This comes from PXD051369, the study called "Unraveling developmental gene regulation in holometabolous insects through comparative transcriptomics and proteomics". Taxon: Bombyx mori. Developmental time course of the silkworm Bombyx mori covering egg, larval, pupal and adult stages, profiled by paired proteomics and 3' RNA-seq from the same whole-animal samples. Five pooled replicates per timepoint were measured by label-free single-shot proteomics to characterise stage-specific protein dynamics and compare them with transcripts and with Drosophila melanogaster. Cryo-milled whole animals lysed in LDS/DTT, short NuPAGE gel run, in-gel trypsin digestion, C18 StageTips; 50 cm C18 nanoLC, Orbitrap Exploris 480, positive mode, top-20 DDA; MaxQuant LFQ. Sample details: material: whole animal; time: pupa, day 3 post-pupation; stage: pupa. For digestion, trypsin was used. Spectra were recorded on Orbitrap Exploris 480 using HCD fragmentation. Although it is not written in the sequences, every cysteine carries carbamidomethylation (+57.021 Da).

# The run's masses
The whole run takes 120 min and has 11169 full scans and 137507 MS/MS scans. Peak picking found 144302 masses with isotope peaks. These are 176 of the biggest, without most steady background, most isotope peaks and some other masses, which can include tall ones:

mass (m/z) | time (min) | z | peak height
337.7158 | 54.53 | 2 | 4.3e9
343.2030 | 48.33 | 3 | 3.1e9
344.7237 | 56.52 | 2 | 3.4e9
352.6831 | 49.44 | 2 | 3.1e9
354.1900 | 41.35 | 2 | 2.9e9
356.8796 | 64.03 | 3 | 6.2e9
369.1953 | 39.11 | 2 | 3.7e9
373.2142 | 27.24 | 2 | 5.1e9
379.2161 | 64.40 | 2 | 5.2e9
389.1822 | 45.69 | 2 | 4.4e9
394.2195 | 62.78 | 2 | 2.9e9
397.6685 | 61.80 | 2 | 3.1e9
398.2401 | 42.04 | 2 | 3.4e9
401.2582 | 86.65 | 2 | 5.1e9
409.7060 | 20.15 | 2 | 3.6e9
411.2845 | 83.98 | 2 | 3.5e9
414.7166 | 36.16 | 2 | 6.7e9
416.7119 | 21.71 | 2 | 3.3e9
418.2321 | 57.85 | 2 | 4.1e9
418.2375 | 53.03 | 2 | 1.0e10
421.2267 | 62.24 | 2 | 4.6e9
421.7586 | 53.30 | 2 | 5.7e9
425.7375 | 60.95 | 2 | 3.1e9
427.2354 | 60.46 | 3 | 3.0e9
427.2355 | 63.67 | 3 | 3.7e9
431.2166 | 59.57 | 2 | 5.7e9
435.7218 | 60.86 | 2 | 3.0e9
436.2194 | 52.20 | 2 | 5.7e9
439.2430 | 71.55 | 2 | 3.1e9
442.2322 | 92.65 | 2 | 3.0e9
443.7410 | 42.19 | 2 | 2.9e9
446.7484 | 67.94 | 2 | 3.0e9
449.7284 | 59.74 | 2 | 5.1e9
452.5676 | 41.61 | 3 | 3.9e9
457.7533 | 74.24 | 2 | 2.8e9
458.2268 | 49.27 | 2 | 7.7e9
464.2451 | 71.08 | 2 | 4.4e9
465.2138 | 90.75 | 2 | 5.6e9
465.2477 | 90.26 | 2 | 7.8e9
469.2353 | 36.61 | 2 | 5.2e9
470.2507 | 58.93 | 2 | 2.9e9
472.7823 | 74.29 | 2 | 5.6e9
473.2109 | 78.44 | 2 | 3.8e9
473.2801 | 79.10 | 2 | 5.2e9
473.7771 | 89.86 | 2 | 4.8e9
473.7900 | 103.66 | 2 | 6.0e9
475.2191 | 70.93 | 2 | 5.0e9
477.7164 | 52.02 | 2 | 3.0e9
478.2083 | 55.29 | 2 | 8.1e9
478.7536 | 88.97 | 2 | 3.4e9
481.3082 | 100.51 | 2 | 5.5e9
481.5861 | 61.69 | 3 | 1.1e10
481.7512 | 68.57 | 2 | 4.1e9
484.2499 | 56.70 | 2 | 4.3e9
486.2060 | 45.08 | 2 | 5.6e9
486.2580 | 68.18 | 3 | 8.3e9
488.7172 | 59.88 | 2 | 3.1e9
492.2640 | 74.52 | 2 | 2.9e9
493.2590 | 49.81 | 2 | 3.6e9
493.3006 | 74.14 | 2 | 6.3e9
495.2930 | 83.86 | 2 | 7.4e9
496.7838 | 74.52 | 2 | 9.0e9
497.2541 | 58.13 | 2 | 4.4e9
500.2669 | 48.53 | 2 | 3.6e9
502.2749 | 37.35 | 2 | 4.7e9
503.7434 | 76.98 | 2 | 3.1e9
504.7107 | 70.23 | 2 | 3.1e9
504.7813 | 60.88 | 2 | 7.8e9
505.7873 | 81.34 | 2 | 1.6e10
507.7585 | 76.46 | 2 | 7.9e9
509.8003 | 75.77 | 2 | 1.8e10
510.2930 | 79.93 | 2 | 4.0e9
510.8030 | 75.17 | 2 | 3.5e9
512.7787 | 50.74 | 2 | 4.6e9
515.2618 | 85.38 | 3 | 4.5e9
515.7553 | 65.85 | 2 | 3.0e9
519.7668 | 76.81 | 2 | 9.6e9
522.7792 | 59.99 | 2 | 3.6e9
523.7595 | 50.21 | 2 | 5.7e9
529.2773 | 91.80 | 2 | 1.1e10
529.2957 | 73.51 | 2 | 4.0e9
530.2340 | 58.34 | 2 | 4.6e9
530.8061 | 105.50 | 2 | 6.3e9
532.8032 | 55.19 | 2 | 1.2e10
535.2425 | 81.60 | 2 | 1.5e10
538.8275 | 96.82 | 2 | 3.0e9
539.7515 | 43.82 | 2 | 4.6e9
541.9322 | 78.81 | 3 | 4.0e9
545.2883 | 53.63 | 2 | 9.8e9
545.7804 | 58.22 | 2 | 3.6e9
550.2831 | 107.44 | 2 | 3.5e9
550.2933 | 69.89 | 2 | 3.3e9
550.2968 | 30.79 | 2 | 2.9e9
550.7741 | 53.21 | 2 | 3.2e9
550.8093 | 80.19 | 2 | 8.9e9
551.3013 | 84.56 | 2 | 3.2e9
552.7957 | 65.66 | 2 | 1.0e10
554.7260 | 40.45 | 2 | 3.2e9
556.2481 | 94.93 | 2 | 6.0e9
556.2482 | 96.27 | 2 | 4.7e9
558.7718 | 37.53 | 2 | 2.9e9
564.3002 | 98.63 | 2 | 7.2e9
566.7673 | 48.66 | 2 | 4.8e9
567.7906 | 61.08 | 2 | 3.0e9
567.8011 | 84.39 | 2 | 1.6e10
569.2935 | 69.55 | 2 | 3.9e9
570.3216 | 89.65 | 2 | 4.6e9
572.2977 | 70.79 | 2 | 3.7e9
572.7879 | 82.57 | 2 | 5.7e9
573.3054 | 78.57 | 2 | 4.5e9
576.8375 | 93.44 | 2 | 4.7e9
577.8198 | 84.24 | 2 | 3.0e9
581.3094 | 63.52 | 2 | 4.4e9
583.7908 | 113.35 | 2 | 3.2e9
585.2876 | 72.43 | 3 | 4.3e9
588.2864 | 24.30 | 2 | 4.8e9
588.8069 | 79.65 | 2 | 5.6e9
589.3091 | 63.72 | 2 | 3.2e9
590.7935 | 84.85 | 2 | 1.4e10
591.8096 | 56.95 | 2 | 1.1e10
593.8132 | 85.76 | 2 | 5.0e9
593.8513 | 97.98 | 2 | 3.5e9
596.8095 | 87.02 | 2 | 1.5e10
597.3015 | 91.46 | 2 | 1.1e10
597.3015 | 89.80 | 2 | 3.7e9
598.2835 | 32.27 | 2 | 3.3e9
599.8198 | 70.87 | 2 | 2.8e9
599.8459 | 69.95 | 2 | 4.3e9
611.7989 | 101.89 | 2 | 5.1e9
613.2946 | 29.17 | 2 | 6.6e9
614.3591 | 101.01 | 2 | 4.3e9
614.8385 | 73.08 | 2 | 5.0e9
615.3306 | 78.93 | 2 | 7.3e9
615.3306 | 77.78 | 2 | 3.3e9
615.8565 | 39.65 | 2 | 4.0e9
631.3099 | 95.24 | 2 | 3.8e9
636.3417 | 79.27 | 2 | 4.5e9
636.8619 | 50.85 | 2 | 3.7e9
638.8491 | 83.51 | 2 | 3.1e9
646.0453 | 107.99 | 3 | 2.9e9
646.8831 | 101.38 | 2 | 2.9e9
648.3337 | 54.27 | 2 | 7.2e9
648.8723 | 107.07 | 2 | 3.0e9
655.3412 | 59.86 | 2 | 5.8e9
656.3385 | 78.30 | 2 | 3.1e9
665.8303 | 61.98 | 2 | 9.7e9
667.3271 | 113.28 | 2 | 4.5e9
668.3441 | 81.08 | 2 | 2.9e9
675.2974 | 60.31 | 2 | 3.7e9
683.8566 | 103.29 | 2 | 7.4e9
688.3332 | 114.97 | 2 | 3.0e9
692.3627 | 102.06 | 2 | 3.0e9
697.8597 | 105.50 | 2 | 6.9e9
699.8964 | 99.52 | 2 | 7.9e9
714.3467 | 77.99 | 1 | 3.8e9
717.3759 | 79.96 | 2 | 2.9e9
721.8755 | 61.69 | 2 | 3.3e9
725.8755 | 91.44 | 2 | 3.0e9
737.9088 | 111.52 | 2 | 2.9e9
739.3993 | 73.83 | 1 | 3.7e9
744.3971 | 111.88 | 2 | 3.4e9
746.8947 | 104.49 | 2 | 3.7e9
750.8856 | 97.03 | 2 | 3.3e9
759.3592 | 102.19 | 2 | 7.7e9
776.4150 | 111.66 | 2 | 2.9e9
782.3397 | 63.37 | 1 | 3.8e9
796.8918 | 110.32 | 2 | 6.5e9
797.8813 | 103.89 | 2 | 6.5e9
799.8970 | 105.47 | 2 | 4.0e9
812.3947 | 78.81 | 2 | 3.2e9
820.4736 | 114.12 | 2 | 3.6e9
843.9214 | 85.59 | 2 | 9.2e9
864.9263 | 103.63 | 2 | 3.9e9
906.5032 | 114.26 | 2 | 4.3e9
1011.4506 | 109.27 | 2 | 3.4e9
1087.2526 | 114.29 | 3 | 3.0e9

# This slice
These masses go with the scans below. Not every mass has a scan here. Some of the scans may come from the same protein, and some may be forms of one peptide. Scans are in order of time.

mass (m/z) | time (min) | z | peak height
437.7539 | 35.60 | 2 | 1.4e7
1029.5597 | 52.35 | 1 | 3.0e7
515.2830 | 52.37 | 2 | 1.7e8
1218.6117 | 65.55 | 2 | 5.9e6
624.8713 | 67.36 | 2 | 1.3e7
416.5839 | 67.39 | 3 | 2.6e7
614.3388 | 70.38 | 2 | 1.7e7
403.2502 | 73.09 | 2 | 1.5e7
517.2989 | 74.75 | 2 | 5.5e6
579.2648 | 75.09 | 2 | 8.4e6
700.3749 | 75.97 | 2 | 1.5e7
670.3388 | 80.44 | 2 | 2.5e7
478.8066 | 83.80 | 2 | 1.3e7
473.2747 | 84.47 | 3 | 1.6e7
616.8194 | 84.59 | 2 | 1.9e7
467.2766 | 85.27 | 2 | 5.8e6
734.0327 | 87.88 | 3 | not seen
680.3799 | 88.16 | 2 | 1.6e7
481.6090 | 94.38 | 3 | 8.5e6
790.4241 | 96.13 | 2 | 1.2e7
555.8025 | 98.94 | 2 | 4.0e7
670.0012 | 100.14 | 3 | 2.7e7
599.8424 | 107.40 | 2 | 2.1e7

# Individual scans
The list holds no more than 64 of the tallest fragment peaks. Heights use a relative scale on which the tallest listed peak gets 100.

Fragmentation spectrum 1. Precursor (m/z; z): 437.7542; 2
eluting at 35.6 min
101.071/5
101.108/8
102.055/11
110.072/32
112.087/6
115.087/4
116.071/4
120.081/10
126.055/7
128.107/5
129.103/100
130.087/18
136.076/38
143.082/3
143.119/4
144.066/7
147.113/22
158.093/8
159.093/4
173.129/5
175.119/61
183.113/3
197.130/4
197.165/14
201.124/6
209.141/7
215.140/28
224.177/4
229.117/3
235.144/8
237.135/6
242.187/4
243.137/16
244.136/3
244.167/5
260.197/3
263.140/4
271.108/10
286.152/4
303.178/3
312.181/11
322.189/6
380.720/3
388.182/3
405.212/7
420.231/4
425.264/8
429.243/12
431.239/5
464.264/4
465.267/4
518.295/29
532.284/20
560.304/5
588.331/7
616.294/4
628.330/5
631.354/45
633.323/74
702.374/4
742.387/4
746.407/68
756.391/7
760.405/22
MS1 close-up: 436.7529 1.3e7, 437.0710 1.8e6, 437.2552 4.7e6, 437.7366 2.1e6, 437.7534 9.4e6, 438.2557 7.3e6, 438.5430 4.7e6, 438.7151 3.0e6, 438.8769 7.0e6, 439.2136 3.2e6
Candidate sequences:
* KLDLTER (0.90)
Ions assigned:
101.11  a1
102.06  E immonium
112.09  R-17 immonium
158.09  y1-17
175.12  y1
224.18  b2-18
242.19  b2
286.15  y2-18
388.18  y3-17
405.21  y3
429.24  p-17^2
518.30  y4
616.29  y5-17
633.32  y5
746.41  y6

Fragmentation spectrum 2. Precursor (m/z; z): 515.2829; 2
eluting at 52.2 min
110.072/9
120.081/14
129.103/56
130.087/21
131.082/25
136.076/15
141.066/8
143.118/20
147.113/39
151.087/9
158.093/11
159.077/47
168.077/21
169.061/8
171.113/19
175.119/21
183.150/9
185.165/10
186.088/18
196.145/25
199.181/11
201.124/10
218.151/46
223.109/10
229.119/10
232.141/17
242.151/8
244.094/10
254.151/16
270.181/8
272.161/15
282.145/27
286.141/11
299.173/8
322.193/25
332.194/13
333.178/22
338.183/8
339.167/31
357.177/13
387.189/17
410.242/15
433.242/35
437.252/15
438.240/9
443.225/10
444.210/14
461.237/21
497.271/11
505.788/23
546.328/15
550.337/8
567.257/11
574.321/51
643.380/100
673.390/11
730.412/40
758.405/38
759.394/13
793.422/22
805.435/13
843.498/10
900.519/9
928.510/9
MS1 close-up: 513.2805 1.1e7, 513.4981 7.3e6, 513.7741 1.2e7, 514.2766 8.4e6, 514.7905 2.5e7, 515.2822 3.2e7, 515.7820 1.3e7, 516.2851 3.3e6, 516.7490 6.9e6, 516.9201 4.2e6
Candidate sequences:
* TGLDPITNAK (0.99)
Ions assigned:
129.10  y1-18
130.09  y1-17
131.08  a2
141.07  b2-18
147.11  y1
159.08  b2
201.12  y2-17
218.15  y2
254.15  b3-18
272.16  b3
286.14  internal-GLD
322.19  y6^2
332.19  y3
387.19  b4
433.24  y4
497.27  internal-PITNA
546.33  y5
643.38  y6
758.41  y7
928.51  y9
Probable second peptide in the scan: QGLGVIQDAK (2+, m/z 514.79): b2 186.09, b3 299.17, y3 333.18, y4 461.24, y5 574.32, y6 673.39, y7 730.41, y8 843.50, y9 900.52

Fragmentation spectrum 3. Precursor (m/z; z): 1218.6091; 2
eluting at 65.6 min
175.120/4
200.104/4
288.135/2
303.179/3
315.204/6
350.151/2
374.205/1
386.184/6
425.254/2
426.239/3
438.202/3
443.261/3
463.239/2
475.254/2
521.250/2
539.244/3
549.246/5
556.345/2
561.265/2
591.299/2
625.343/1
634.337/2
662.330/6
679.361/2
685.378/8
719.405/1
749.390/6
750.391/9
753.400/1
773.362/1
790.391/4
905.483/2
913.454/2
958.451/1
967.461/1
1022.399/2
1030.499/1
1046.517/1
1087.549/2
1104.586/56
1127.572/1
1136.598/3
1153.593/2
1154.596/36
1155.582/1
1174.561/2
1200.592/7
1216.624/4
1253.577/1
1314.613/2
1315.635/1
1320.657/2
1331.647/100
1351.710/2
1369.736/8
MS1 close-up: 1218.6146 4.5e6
Candidate sequences: no peptide assigned

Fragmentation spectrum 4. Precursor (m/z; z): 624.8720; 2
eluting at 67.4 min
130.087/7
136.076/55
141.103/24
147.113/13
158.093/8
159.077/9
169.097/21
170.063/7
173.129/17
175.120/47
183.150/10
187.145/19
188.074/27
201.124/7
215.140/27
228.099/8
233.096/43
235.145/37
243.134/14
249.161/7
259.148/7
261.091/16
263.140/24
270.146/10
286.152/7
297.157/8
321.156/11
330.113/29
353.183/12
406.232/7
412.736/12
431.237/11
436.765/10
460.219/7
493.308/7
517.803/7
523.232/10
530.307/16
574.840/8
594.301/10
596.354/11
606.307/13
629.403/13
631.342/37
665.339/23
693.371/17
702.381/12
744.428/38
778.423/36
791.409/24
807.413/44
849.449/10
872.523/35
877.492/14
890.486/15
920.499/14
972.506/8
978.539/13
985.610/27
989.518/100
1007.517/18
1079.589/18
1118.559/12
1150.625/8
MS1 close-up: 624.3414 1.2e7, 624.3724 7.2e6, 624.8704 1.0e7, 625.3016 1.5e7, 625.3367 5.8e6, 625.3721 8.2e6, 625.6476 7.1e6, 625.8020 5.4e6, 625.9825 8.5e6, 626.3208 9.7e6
Candidate sequences:
* VYLKDEILVR as its M+1 isotope (0.99)
Ions assigned:
136.08  Y immonium
158.09  y1-17
175.12  y1
235.15  a2
263.14  b2
431.24  b7^2
436.77  y7^2
493.31  y8^2
574.84  y9^2
629.40  y5
744.43  y6
872.52  y7
985.61  y8

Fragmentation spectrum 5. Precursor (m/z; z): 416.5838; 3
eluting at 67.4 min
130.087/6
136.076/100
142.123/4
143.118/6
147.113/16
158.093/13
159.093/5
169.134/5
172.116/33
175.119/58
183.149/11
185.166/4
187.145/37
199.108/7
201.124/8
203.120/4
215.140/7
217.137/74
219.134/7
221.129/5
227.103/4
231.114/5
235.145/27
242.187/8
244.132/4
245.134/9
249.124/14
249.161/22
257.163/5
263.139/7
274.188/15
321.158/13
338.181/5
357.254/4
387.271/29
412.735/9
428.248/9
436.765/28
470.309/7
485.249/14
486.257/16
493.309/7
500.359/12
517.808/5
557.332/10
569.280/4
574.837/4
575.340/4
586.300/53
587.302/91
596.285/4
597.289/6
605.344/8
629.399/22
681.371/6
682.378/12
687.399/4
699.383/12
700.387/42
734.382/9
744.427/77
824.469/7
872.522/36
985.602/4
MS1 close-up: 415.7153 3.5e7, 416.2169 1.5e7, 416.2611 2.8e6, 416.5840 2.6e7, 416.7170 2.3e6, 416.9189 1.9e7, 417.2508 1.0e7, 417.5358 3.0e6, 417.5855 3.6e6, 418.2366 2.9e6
Candidate sequences:
* VYLKDEILVR (0.99)
Ions assigned:
136.08  Y immonium
158.09  y1-17
175.12  y1
235.15  a2
242.19  internal-LK
244.13  internal-KD
257.16  y2-17
263.14  b2
274.19  y2
387.27  y3
428.25  y7-17^2
436.77  y7^2
486.26  internal-LKDE
493.31  y8^2
500.36  y4
574.84  y9^2
575.34  y9^2 M+1
629.40  y5
744.43  y6
872.52  y7
985.60  y8

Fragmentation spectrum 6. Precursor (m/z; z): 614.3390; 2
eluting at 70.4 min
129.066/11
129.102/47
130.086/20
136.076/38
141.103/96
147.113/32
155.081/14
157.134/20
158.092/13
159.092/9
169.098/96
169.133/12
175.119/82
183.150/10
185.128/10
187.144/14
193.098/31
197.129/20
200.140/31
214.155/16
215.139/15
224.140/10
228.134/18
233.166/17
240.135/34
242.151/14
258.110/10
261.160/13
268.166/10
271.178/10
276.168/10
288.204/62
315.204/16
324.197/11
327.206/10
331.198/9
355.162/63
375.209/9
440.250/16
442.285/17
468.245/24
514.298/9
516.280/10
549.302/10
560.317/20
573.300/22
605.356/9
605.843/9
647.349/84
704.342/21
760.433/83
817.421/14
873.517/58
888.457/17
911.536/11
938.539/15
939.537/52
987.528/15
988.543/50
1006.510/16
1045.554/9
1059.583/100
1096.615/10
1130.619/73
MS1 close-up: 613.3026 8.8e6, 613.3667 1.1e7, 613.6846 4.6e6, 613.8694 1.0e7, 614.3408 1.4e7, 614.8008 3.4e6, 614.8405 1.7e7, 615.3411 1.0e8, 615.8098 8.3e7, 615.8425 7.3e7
Candidate sequences:
* PAADLLSSQGLR (0.99)
Ions assigned:
141.10  a2
158.09  y1-17
169.10  b2
175.12  y1
240.14  b3
258.11  internal-AAD
271.18  y2-17
288.20  y2
355.16  b4
440.25  a5
468.25  b5
560.32  y5
647.35  y6
760.43  y7
873.52  y8
988.54  y9
1059.58  y10
1130.62  y11

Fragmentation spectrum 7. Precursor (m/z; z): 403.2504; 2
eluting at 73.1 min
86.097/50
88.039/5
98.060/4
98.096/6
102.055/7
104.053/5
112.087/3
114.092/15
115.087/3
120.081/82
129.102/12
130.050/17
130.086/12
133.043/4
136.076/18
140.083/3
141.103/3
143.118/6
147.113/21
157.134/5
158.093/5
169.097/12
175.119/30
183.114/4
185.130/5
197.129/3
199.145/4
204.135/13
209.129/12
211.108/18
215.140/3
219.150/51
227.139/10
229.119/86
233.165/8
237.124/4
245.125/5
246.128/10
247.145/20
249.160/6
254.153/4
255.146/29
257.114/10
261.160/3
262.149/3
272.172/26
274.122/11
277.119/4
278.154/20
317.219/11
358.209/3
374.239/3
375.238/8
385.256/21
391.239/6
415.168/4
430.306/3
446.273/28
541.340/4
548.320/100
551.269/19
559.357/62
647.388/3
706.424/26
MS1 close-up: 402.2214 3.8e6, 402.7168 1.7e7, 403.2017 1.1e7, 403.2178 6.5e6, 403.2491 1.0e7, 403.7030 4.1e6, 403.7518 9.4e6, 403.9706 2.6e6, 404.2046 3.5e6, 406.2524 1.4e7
Candidate sequences:
* VFLALSR (0.95)
Ions assigned:
86.10  L/I immonium
112.09  R-17 immonium
120.08  F immonium
158.09  y1-17
175.12  y1
219.15  a2
245.13  y2-17
247.15  b2
262.15  y2
358.21  y3-17
375.24  y3
446.27  y4
541.34  y5-18
559.36  y5
706.42  y6

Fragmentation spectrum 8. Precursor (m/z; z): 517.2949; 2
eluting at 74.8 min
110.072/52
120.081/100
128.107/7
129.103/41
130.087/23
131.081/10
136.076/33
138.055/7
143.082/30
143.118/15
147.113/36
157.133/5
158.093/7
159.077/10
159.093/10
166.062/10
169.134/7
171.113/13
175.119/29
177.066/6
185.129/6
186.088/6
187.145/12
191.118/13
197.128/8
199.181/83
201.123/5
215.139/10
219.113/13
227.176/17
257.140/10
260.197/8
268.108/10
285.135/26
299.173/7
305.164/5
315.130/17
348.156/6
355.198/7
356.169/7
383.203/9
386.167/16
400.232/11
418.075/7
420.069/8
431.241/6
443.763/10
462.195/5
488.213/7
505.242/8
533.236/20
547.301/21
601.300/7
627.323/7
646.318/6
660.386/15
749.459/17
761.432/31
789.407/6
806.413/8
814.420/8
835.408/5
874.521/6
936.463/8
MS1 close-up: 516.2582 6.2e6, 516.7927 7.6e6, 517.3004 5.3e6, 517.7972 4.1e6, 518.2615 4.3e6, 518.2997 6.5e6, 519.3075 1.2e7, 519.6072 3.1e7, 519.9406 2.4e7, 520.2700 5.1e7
Candidate sequences:
* SAITLFPQR as its M+1 isotope (0.45)
* SAITIFPQR as its M+1 isotope (0.45)
These differ only by I and L, which have the same mass.
Ions assigned, taking the likeliest candidate:
120.08  F immonium
131.08  a2
158.09  y1-17
159.08  b2
175.12  y1
355.20  b4-18
383.20  y3-17
400.23  y3
547.30  y4
660.39  y5
761.43  y6
874.52  y7

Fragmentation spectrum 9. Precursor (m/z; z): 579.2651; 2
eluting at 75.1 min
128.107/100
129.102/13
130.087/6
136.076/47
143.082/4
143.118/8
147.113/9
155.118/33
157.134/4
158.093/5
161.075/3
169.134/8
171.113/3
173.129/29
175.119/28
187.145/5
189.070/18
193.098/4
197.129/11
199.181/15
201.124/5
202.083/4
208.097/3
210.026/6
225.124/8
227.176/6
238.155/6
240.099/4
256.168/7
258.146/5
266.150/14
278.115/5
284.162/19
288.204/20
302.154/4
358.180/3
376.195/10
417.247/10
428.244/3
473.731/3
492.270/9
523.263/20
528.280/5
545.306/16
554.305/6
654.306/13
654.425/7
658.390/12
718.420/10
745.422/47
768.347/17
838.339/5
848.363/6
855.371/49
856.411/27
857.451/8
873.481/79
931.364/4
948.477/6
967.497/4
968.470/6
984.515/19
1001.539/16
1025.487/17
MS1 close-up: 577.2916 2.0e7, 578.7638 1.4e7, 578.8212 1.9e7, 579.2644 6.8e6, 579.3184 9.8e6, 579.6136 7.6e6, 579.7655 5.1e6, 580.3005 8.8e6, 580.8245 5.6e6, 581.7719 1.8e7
Candidate sequences:
* MGISNMFSNR as its M+1 isotope (0.99)
Ions assigned:
158.09  y1-17
161.08  a2
175.12  y1
189.07  b2
258.15  internal-GIS
302.15  b3
358.18  y3-18
376.20  y3
523.26  y4
654.31  y5
768.35  y6
968.47  y8
1025.49  y9

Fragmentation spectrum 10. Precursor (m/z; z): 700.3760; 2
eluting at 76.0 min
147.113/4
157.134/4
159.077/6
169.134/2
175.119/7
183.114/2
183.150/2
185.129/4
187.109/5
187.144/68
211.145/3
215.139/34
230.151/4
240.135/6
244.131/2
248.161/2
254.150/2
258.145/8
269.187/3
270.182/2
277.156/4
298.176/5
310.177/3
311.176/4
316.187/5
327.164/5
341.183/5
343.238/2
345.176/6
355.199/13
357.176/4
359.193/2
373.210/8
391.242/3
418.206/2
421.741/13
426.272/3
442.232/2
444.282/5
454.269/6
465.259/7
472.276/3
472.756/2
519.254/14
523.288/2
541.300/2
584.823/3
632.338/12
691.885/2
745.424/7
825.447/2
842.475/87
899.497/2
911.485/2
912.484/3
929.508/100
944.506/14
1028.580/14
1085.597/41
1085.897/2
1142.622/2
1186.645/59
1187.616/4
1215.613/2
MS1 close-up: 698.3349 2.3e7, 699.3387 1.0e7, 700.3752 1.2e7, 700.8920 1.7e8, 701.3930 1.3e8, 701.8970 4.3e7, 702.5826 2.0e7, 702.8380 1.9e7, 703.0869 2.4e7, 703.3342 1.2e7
Candidate sequences:
* ALGDVPLTEETVR (0.90)
Ions assigned:
157.13  a2
175.12  y1
185.13  b2
357.18  b4
472.76  y8^2
944.51  y8
1215.61  y11
Probable second peptide in the scan: TLTGVSPLITNER (2+, m/z 700.89): b2 215.14, b3 316.19, b4 373.21, y3 418.21, b5 472.28, y4 519.25, y5 632.34, y6 745.42, y7 842.48, y8 929.51, y9 1028.58, y10 1085.60, y11 1186.65

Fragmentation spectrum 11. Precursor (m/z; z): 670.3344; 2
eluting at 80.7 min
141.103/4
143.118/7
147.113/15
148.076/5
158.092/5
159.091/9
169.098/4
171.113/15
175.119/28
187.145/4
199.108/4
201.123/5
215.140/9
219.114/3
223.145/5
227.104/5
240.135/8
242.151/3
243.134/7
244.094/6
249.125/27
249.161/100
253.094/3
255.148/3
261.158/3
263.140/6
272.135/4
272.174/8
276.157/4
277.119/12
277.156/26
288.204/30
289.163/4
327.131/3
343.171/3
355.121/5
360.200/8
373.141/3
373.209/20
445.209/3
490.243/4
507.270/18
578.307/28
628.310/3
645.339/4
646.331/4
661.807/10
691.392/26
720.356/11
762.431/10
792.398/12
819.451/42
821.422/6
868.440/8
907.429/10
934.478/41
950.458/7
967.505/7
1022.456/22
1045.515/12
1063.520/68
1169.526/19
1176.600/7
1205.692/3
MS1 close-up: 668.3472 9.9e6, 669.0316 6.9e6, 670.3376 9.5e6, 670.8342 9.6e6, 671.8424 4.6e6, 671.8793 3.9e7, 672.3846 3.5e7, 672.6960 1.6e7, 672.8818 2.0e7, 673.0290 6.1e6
Candidate sequences:
* YLEDGALAFANR (0.99)
Ions assigned:
158.09  y1-17
175.12  y1
215.14  internal-LE-28
219.11  internal-AF
242.15  internal-GAL
243.13  internal-LE
244.09  internal-DGA
249.16  a2
272.14  y2-17
277.16  b2
289.16  y2
343.17  y3-17
360.20  y3
373.21  y7-17^2
490.24  y4-17
507.27  y4
578.31  y5
691.39  y6
762.43  y7
819.45  y8
934.48  y9
1045.52  y10-18
1063.52  y10
1176.60  y11

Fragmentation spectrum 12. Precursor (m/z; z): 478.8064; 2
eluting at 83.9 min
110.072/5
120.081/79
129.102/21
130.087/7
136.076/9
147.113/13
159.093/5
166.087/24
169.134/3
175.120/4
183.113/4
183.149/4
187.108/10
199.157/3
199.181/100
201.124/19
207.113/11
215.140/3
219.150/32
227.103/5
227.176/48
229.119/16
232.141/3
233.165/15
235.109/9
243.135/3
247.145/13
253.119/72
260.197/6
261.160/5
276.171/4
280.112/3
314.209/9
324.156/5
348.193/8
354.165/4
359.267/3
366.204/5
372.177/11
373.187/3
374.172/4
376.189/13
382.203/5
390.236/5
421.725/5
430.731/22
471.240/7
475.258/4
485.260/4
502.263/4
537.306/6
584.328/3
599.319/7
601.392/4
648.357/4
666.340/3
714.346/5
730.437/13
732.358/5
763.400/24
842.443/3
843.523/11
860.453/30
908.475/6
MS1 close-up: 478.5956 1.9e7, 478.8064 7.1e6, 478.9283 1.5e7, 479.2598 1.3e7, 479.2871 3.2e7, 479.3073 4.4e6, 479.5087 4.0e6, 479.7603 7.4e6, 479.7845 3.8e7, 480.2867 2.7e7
Candidate sequences:
* ILEELVIK (0.99)
Ions assigned:
129.10  y1-18
130.09  y1-17
147.11  y1
199.18  a2
227.18  b2
260.20  y2
354.17  internal-LEE-18
359.27  y3
372.18  internal-LEE
485.26  b4
601.39  y5
730.44  y6
843.52  y7

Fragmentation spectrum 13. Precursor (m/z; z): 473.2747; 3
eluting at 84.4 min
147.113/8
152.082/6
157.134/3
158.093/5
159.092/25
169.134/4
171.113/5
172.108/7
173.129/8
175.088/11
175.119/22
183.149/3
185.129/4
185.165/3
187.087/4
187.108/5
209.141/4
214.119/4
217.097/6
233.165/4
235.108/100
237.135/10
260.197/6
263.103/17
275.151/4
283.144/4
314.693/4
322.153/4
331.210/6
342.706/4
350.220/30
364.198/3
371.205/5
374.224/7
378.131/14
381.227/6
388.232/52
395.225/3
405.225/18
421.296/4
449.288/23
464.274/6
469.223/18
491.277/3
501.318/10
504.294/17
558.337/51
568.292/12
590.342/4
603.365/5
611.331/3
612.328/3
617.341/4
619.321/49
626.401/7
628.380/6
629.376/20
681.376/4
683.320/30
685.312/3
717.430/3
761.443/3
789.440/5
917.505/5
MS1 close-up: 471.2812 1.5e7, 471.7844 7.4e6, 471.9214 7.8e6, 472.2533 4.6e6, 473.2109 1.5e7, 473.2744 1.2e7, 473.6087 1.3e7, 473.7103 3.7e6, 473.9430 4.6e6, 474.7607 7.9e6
Candidate sequences:
* LVHVPGWAGLGGVR (0.99)
Ions assigned:
158.09  y1-17
159.09  W immonium
175.12  y1
185.17  a2
214.12  internal-GGV
331.21  y3
350.22  b3
371.21  y4-17
388.23  y4
395.23  b7^2
421.30  a4
449.29  b4
501.32  y5
558.34  y6
603.37  b6
629.38  y7
761.44  a7
789.44  b7
917.51  b9
Probable second peptide in the scan: DFDVFM[+15.9949]R (2+, m/z 473.21): b2 263.10, y2 322.15, b3 378.13, y3 469.22, y4 568.29, y5 683.32

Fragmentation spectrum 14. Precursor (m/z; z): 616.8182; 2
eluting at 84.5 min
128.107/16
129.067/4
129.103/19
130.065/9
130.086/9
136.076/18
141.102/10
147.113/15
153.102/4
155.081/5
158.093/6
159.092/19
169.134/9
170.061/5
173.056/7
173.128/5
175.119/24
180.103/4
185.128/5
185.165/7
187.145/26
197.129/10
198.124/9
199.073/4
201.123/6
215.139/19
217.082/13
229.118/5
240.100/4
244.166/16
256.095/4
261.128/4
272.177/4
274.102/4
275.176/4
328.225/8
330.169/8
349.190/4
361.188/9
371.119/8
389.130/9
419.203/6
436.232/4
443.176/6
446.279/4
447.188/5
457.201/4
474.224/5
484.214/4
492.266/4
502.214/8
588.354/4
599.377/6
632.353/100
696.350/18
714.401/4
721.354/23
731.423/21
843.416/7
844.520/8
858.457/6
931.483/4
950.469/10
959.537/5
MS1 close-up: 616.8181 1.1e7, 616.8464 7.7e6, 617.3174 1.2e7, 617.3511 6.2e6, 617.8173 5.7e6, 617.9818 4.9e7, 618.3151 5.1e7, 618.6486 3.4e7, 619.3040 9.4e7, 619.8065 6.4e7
Candidate sequences:
* GDTDLVPVFNR (0.99)
Ions assigned:
158.09  y1-17
173.06  b2
175.12  y1
256.10  b3-18
274.10  b3
330.17  internal-TDL
361.19  internal-VFN
371.12  b4-18
389.13  b4
419.20  y3-17
436.23  y3
474.22  a5
502.21  b5
632.35  y5
714.40  y6-17
731.42  y6
844.52  y7
959.54  y8

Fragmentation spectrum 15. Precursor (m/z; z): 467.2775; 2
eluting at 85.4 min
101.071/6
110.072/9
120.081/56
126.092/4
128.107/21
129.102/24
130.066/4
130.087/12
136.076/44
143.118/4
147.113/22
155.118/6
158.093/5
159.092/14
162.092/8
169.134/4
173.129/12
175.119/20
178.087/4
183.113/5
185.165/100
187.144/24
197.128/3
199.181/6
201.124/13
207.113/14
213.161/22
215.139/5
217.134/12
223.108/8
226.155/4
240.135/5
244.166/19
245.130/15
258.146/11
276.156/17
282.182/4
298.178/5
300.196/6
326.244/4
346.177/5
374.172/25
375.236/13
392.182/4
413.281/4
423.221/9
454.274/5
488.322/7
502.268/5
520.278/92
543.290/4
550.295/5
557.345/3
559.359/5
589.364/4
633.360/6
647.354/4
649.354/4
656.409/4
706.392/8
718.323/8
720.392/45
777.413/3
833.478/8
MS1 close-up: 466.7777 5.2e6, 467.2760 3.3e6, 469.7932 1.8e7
Candidate sequences:
* VISLPFEK as its M+1 isotope (0.99)
Ions assigned:
120.08  F immonium
129.10  y1-18
130.09  y1-17
147.11  y1
173.13  internal-IS-28
183.11  internal-IS-18
185.17  a2
201.12  internal-IS
213.16  b2
217.13  internal-PF-28
245.13  internal-PF
258.15  y2-18
276.16  y2
282.18  b3-18
298.18  internal-SLP
300.20  b3
374.17  internal-PFE
413.28  b4
423.22  y3
502.27  y4-18
520.28  y4
633.36  y5
720.39  y6
833.48  y7

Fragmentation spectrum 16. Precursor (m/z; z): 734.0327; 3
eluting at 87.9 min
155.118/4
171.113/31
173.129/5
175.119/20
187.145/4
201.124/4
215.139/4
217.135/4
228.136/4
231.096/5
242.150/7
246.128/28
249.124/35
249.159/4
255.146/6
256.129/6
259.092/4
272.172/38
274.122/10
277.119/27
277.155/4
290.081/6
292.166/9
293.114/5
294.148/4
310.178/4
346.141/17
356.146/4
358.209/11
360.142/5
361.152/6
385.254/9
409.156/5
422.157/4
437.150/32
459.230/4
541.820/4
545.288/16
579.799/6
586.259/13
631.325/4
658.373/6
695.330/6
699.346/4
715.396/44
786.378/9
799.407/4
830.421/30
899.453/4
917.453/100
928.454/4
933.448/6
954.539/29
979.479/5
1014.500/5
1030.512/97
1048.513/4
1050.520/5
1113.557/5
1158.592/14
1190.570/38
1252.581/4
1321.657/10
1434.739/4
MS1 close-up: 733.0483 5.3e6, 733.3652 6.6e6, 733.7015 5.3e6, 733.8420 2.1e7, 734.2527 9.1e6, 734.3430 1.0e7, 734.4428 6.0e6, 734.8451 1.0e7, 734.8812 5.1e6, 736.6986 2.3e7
Candidate sequences: no confident match
Several fragments fit a peptide of similar m/z: FECLSDGLCIPR (2+, m/z 733.84): y1 175.12, y2 272.17, b2 277.12, y3 385.25, b3 437.15, y4 545.29, y5 658.37, y6 715.40, y7 830.42, y8 917.45, y10 1190.57

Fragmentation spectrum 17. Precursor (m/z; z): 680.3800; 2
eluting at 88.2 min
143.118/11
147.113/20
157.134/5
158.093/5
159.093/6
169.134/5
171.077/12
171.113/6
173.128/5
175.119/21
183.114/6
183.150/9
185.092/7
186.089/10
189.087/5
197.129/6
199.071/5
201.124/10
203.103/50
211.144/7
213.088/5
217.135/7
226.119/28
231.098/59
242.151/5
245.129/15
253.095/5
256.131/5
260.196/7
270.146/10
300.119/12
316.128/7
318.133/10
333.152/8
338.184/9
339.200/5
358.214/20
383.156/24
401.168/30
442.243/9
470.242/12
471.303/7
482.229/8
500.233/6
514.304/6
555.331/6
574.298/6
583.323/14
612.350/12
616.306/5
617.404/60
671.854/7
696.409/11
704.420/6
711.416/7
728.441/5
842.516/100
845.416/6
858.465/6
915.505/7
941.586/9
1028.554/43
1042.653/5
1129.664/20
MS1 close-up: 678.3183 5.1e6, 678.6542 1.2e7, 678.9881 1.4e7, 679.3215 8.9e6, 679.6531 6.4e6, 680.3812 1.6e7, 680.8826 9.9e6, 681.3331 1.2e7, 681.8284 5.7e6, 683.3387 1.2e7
Candidate sequences:
* TESTVPQPFLLK (0.99)
Ions assigned:
147.11  y1
169.13  internal-VP-28
171.08  internal-ST-18
173.13  internal-TV-28
183.11  internal-TV-18
189.09  internal-ST
197.13  internal-VP
201.12  internal-TV
203.10  a2
213.09  b2-18
217.14  internal-PF-28
226.12  internal-PQ
231.10  b2
245.13  internal-PF
260.20  y2
300.12  b3-18
318.13  b3
358.21  internal-PFL
401.17  b4-18
470.24  internal-PQPF
500.23  b5-18
583.32  internal-PQPFL
617.40  y5
696.41  internal-PQPFLL
728.44  y6-17
842.52  y7
941.59  y8
1129.66  y10

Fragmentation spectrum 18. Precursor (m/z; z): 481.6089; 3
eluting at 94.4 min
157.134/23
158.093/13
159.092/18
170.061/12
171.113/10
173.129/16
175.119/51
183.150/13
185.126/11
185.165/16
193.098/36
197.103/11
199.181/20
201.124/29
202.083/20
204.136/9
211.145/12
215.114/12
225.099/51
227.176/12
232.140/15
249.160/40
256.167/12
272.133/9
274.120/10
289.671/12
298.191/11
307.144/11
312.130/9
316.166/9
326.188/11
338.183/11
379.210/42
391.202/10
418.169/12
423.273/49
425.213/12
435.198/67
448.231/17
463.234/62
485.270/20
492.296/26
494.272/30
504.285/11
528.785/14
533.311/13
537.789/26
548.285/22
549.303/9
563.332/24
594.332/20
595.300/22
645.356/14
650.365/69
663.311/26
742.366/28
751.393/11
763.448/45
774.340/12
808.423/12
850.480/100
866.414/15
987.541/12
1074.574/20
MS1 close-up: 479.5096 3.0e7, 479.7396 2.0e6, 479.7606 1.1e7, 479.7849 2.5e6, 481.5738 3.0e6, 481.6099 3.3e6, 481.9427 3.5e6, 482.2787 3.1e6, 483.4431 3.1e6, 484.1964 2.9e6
Candidate sequences:
* AAILSHSISALFGR (0.99)
Ions assigned:
158.09  y1-17
175.12  y1
215.11  y2-17
232.14  y2
256.17  b3
312.13  internal-SHS
338.18  internal-LSH
379.21  y3
425.21  internal-LSHS
485.27  y9-18^2
492.30  y4
494.27  y9^2
528.79  y10-18^2
537.79  y10^2
563.33  y5
594.33  y11^2
650.37  y6
763.45  y7
850.48  y8
987.54  y9
1074.57  y10

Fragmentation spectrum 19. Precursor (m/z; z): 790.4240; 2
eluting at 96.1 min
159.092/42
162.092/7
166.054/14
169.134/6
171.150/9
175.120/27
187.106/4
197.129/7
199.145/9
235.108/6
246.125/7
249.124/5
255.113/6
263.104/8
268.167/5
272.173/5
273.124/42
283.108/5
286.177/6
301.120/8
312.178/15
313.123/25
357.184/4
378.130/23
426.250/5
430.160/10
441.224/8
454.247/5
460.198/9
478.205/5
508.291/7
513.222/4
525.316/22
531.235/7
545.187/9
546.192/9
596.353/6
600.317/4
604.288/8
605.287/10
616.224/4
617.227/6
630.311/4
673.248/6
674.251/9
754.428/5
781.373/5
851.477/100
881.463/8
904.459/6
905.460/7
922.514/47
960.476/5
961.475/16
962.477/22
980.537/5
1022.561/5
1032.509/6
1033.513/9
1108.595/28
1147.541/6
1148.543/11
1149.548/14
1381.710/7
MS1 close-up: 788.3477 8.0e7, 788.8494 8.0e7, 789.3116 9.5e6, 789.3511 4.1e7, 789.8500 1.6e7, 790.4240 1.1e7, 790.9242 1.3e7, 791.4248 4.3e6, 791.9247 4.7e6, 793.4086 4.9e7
Candidate sequences:
* VVSWWAPSAAPPVGR (0.99)
Ions assigned:
159.09  W immonium
169.13  internal-PV-28
171.15  a2
175.12  y1
197.13  internal-PV
199.15  b2
268.17  b3-18
286.18  b3
454.25  b4-18
460.20  internal-SWW
508.29  y5-17
525.32  y5
531.24  internal-SWWA
596.35  y6
754.43  y8
851.48  y9
922.51  y10
1108.60  y11
1381.71  y13

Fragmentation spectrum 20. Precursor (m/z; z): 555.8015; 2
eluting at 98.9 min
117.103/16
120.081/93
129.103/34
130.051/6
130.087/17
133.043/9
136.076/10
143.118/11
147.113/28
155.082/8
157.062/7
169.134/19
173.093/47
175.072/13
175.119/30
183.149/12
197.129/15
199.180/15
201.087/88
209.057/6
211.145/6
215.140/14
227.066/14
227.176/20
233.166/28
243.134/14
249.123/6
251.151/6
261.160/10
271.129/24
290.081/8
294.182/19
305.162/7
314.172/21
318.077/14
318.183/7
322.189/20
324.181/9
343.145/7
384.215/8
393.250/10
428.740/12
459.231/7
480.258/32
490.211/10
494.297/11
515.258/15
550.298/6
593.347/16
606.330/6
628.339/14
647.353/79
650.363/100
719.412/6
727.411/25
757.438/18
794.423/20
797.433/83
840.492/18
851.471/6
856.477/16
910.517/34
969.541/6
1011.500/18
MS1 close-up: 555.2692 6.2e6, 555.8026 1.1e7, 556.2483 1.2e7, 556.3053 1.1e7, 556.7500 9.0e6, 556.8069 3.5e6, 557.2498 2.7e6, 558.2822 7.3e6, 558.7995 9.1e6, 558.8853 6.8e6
Candidate sequences:
* AELFGLGTFR (0.99)
Ions assigned:
120.08  F immonium
173.09  a2
175.12  y1
201.09  b2
215.14  internal-EL-28
233.17  internal-LF-28
243.13  internal-EL
249.12  internal-TF
261.16  internal-LF
305.16  y2-17
314.17  b3
318.18  internal-LFG
322.19  y2
480.26  y4
593.35  y5
650.36  y6
797.43  y7
910.52  y8

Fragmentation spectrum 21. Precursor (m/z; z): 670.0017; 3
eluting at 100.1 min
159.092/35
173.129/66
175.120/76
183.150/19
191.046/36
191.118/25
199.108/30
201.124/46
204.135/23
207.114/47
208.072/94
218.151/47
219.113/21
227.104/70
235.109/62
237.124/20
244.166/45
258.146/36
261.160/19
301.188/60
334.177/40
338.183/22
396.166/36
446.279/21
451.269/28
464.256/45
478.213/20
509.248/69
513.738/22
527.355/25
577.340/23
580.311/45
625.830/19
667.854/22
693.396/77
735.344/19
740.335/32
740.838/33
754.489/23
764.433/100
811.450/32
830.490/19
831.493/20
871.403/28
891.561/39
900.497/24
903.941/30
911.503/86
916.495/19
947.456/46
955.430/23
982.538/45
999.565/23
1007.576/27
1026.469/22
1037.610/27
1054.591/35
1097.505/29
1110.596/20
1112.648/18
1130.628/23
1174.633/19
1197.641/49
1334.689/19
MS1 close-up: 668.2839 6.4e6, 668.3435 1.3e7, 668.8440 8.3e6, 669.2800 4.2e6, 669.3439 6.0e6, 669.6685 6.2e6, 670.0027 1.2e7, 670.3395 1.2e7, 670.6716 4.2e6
Candidate sequences:
* SNHGIPEYGAAFALELYR (0.99)
Ions assigned:
175.12  y1
338.18  y2
396.17  b4
451.27  y3
478.21  b9^2
509.25  b5
513.74  b10^2
580.31  y4
693.40  y5
735.34  b7
764.43  y6
911.50  y7
955.43  b9
982.54  y8
1026.47  b10
1097.51  b11
1110.60  y10
Probable second peptide in the scan: LSGGGDWHCAYLLLYGPK (3+, m/z 669.67): b2 201.12, y2 244.17, b3 258.15, y3 301.19, y5 577.34, y9 1037.61, y10 1197.64, y11 1334.69

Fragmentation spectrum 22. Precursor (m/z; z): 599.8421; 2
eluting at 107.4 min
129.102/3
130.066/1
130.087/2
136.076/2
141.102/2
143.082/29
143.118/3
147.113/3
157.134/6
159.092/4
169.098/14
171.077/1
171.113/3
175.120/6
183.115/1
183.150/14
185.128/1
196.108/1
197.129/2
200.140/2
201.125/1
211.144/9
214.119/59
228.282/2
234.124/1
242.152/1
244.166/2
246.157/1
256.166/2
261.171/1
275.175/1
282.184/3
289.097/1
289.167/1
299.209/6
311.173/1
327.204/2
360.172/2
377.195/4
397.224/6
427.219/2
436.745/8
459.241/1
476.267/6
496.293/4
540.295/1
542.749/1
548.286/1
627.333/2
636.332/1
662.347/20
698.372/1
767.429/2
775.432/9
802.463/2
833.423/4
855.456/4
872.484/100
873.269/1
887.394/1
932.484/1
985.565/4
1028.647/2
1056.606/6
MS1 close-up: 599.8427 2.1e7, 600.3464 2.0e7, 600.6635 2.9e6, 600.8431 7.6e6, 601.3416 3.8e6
Candidate sequences:
* AAALPLWVMAR (0.99)
Ions assigned:
143.08  b2
157.13  internal-AL-28
159.09  W immonium
175.12  y1
183.15  internal-LP-28
185.13  internal-AL
196.11  b3-18
211.14  internal-LP
214.12  b3
246.16  y2
256.17  internal-AAL
282.18  internal-ALP
299.21  a4
327.20  b4
360.17  y3-17
377.20  y3
397.22  internal-PLW
436.75  y7^2
459.24  y4-17
476.27  y4
496.29  internal-PLWV
627.33  internal-PLWVM
662.35  y5
698.37  internal-PLWVMA
775.43  y6
855.46  y7-17
872.48  y7
985.57  y8
1056.61  y9

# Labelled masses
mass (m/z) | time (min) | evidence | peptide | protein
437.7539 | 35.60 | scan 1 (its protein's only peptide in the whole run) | KLDLTER | Ceramide synthase 6 (A0A8R1WIP8) (rests on one peptide)
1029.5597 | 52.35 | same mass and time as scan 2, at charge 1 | TGLDPITNAK | Serpin domain-containing protein (A0A8R2GAM1)
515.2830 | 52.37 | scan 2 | TGLDPITNAK | Serpin domain-containing protein (A0A8R2GAM1)
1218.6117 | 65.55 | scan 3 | unlabelled | -
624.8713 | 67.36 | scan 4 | VYLKDEILVR as its M+1 isotope | acid phosphatase (A0A8R2AIT3)
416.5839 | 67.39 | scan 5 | VYLKDEILVR | acid phosphatase (A0A8R2AIT3)
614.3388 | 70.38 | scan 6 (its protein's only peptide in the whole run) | PAADLLSSQGLR | Putative exosome complex component RRP41 (A0A8R2AN33) (rests on one peptide)
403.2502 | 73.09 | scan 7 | VFLALSR | NOS (or a close relative)
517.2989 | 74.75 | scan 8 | SAITLFPQR as its M+1 isotope (I or L uncertain) | NOS (or a close relative)
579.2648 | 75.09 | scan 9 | MGISNMFSNR as its M+1 isotope | Serpin domain-containing protein (A0A8R2GAM1)
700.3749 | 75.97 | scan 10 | ALGDVPLTEETVR | NOS
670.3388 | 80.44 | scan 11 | YLEDGALAFANR | Pyridoxal-dependent decarboxylase domain-containing protein 1 (A0A8R2HQ50)
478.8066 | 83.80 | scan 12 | ILEELVIK | Pyridoxal-dependent decarboxylase domain-containing protein 1 (A0A8R2HQ50)
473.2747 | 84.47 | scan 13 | LVHVPGWAGLGGVR | Pyridoxal-dependent decarboxylase domain-containing protein 1 (A0A8R2HQ50)
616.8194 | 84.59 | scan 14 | GDTDLVPVFNR | Serpin domain-containing protein (A0A8R2GAM1)
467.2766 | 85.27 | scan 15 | VISLPFEK as its M+1 isotope | Serpin domain-containing protein (A0A8R2GAM1)
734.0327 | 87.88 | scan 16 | unlabelled | -
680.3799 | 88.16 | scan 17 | TESTVPQPFLLK | Serpin domain-containing protein (A0A8R2GAM1)
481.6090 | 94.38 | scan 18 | AAILSHSISALFGR | Pyridoxal-dependent decarboxylase domain-containing protein 1 (A0A8R2HQ50)
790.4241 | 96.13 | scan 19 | VVSWWAPSAAPPVGR | Pyridoxal-dependent decarboxylase domain-containing protein 1 (A0A8R2HQ50)
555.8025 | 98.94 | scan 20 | AELFGLGTFR | Serpin domain-containing protein (A0A8R2GAM1)
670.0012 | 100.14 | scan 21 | SNHGIPEYGAAFALELYR | acid phosphatase (A0A8R2AIT3)
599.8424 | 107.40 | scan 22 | AAALPLWVMAR | Pyridoxal-dependent decarboxylase domain-containing protein 1 (A0A8R2HQ50)

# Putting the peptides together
- Scans 2, 9, 14, 15, 17 and 20: 6 peptides of Serpin domain-containing protein (692397, A0A8R2GAM1). These scans cover residues 303-314, 332-349 and 399-429 of its 502 residues.
- Scans 4, 5 and 21: 2 peptides of acid phosphatase (A0A8R2AIT3). These scans cover residues 124-133 and 328-345 of its 409 residues.
- Scans 7, 8 and 10: 3 peptides of Nitric oxide synthase (NOS, Q8T8C0). These scans cover residues 223-231, 744-756 and 1094-1100 of its 1209 residues. 2 of the peptides could also come from a close relative.
- Scans 11, 12, 13, 18, 19 and 22: 6 peptides of Pyridoxal-dependent decarboxylase domain-containing protein 1 (A0A8R2HQ50). These scans cover residues 83-90, 111-124, 181-192, 365-375, 532-545 and 662-676 of its 808 residues.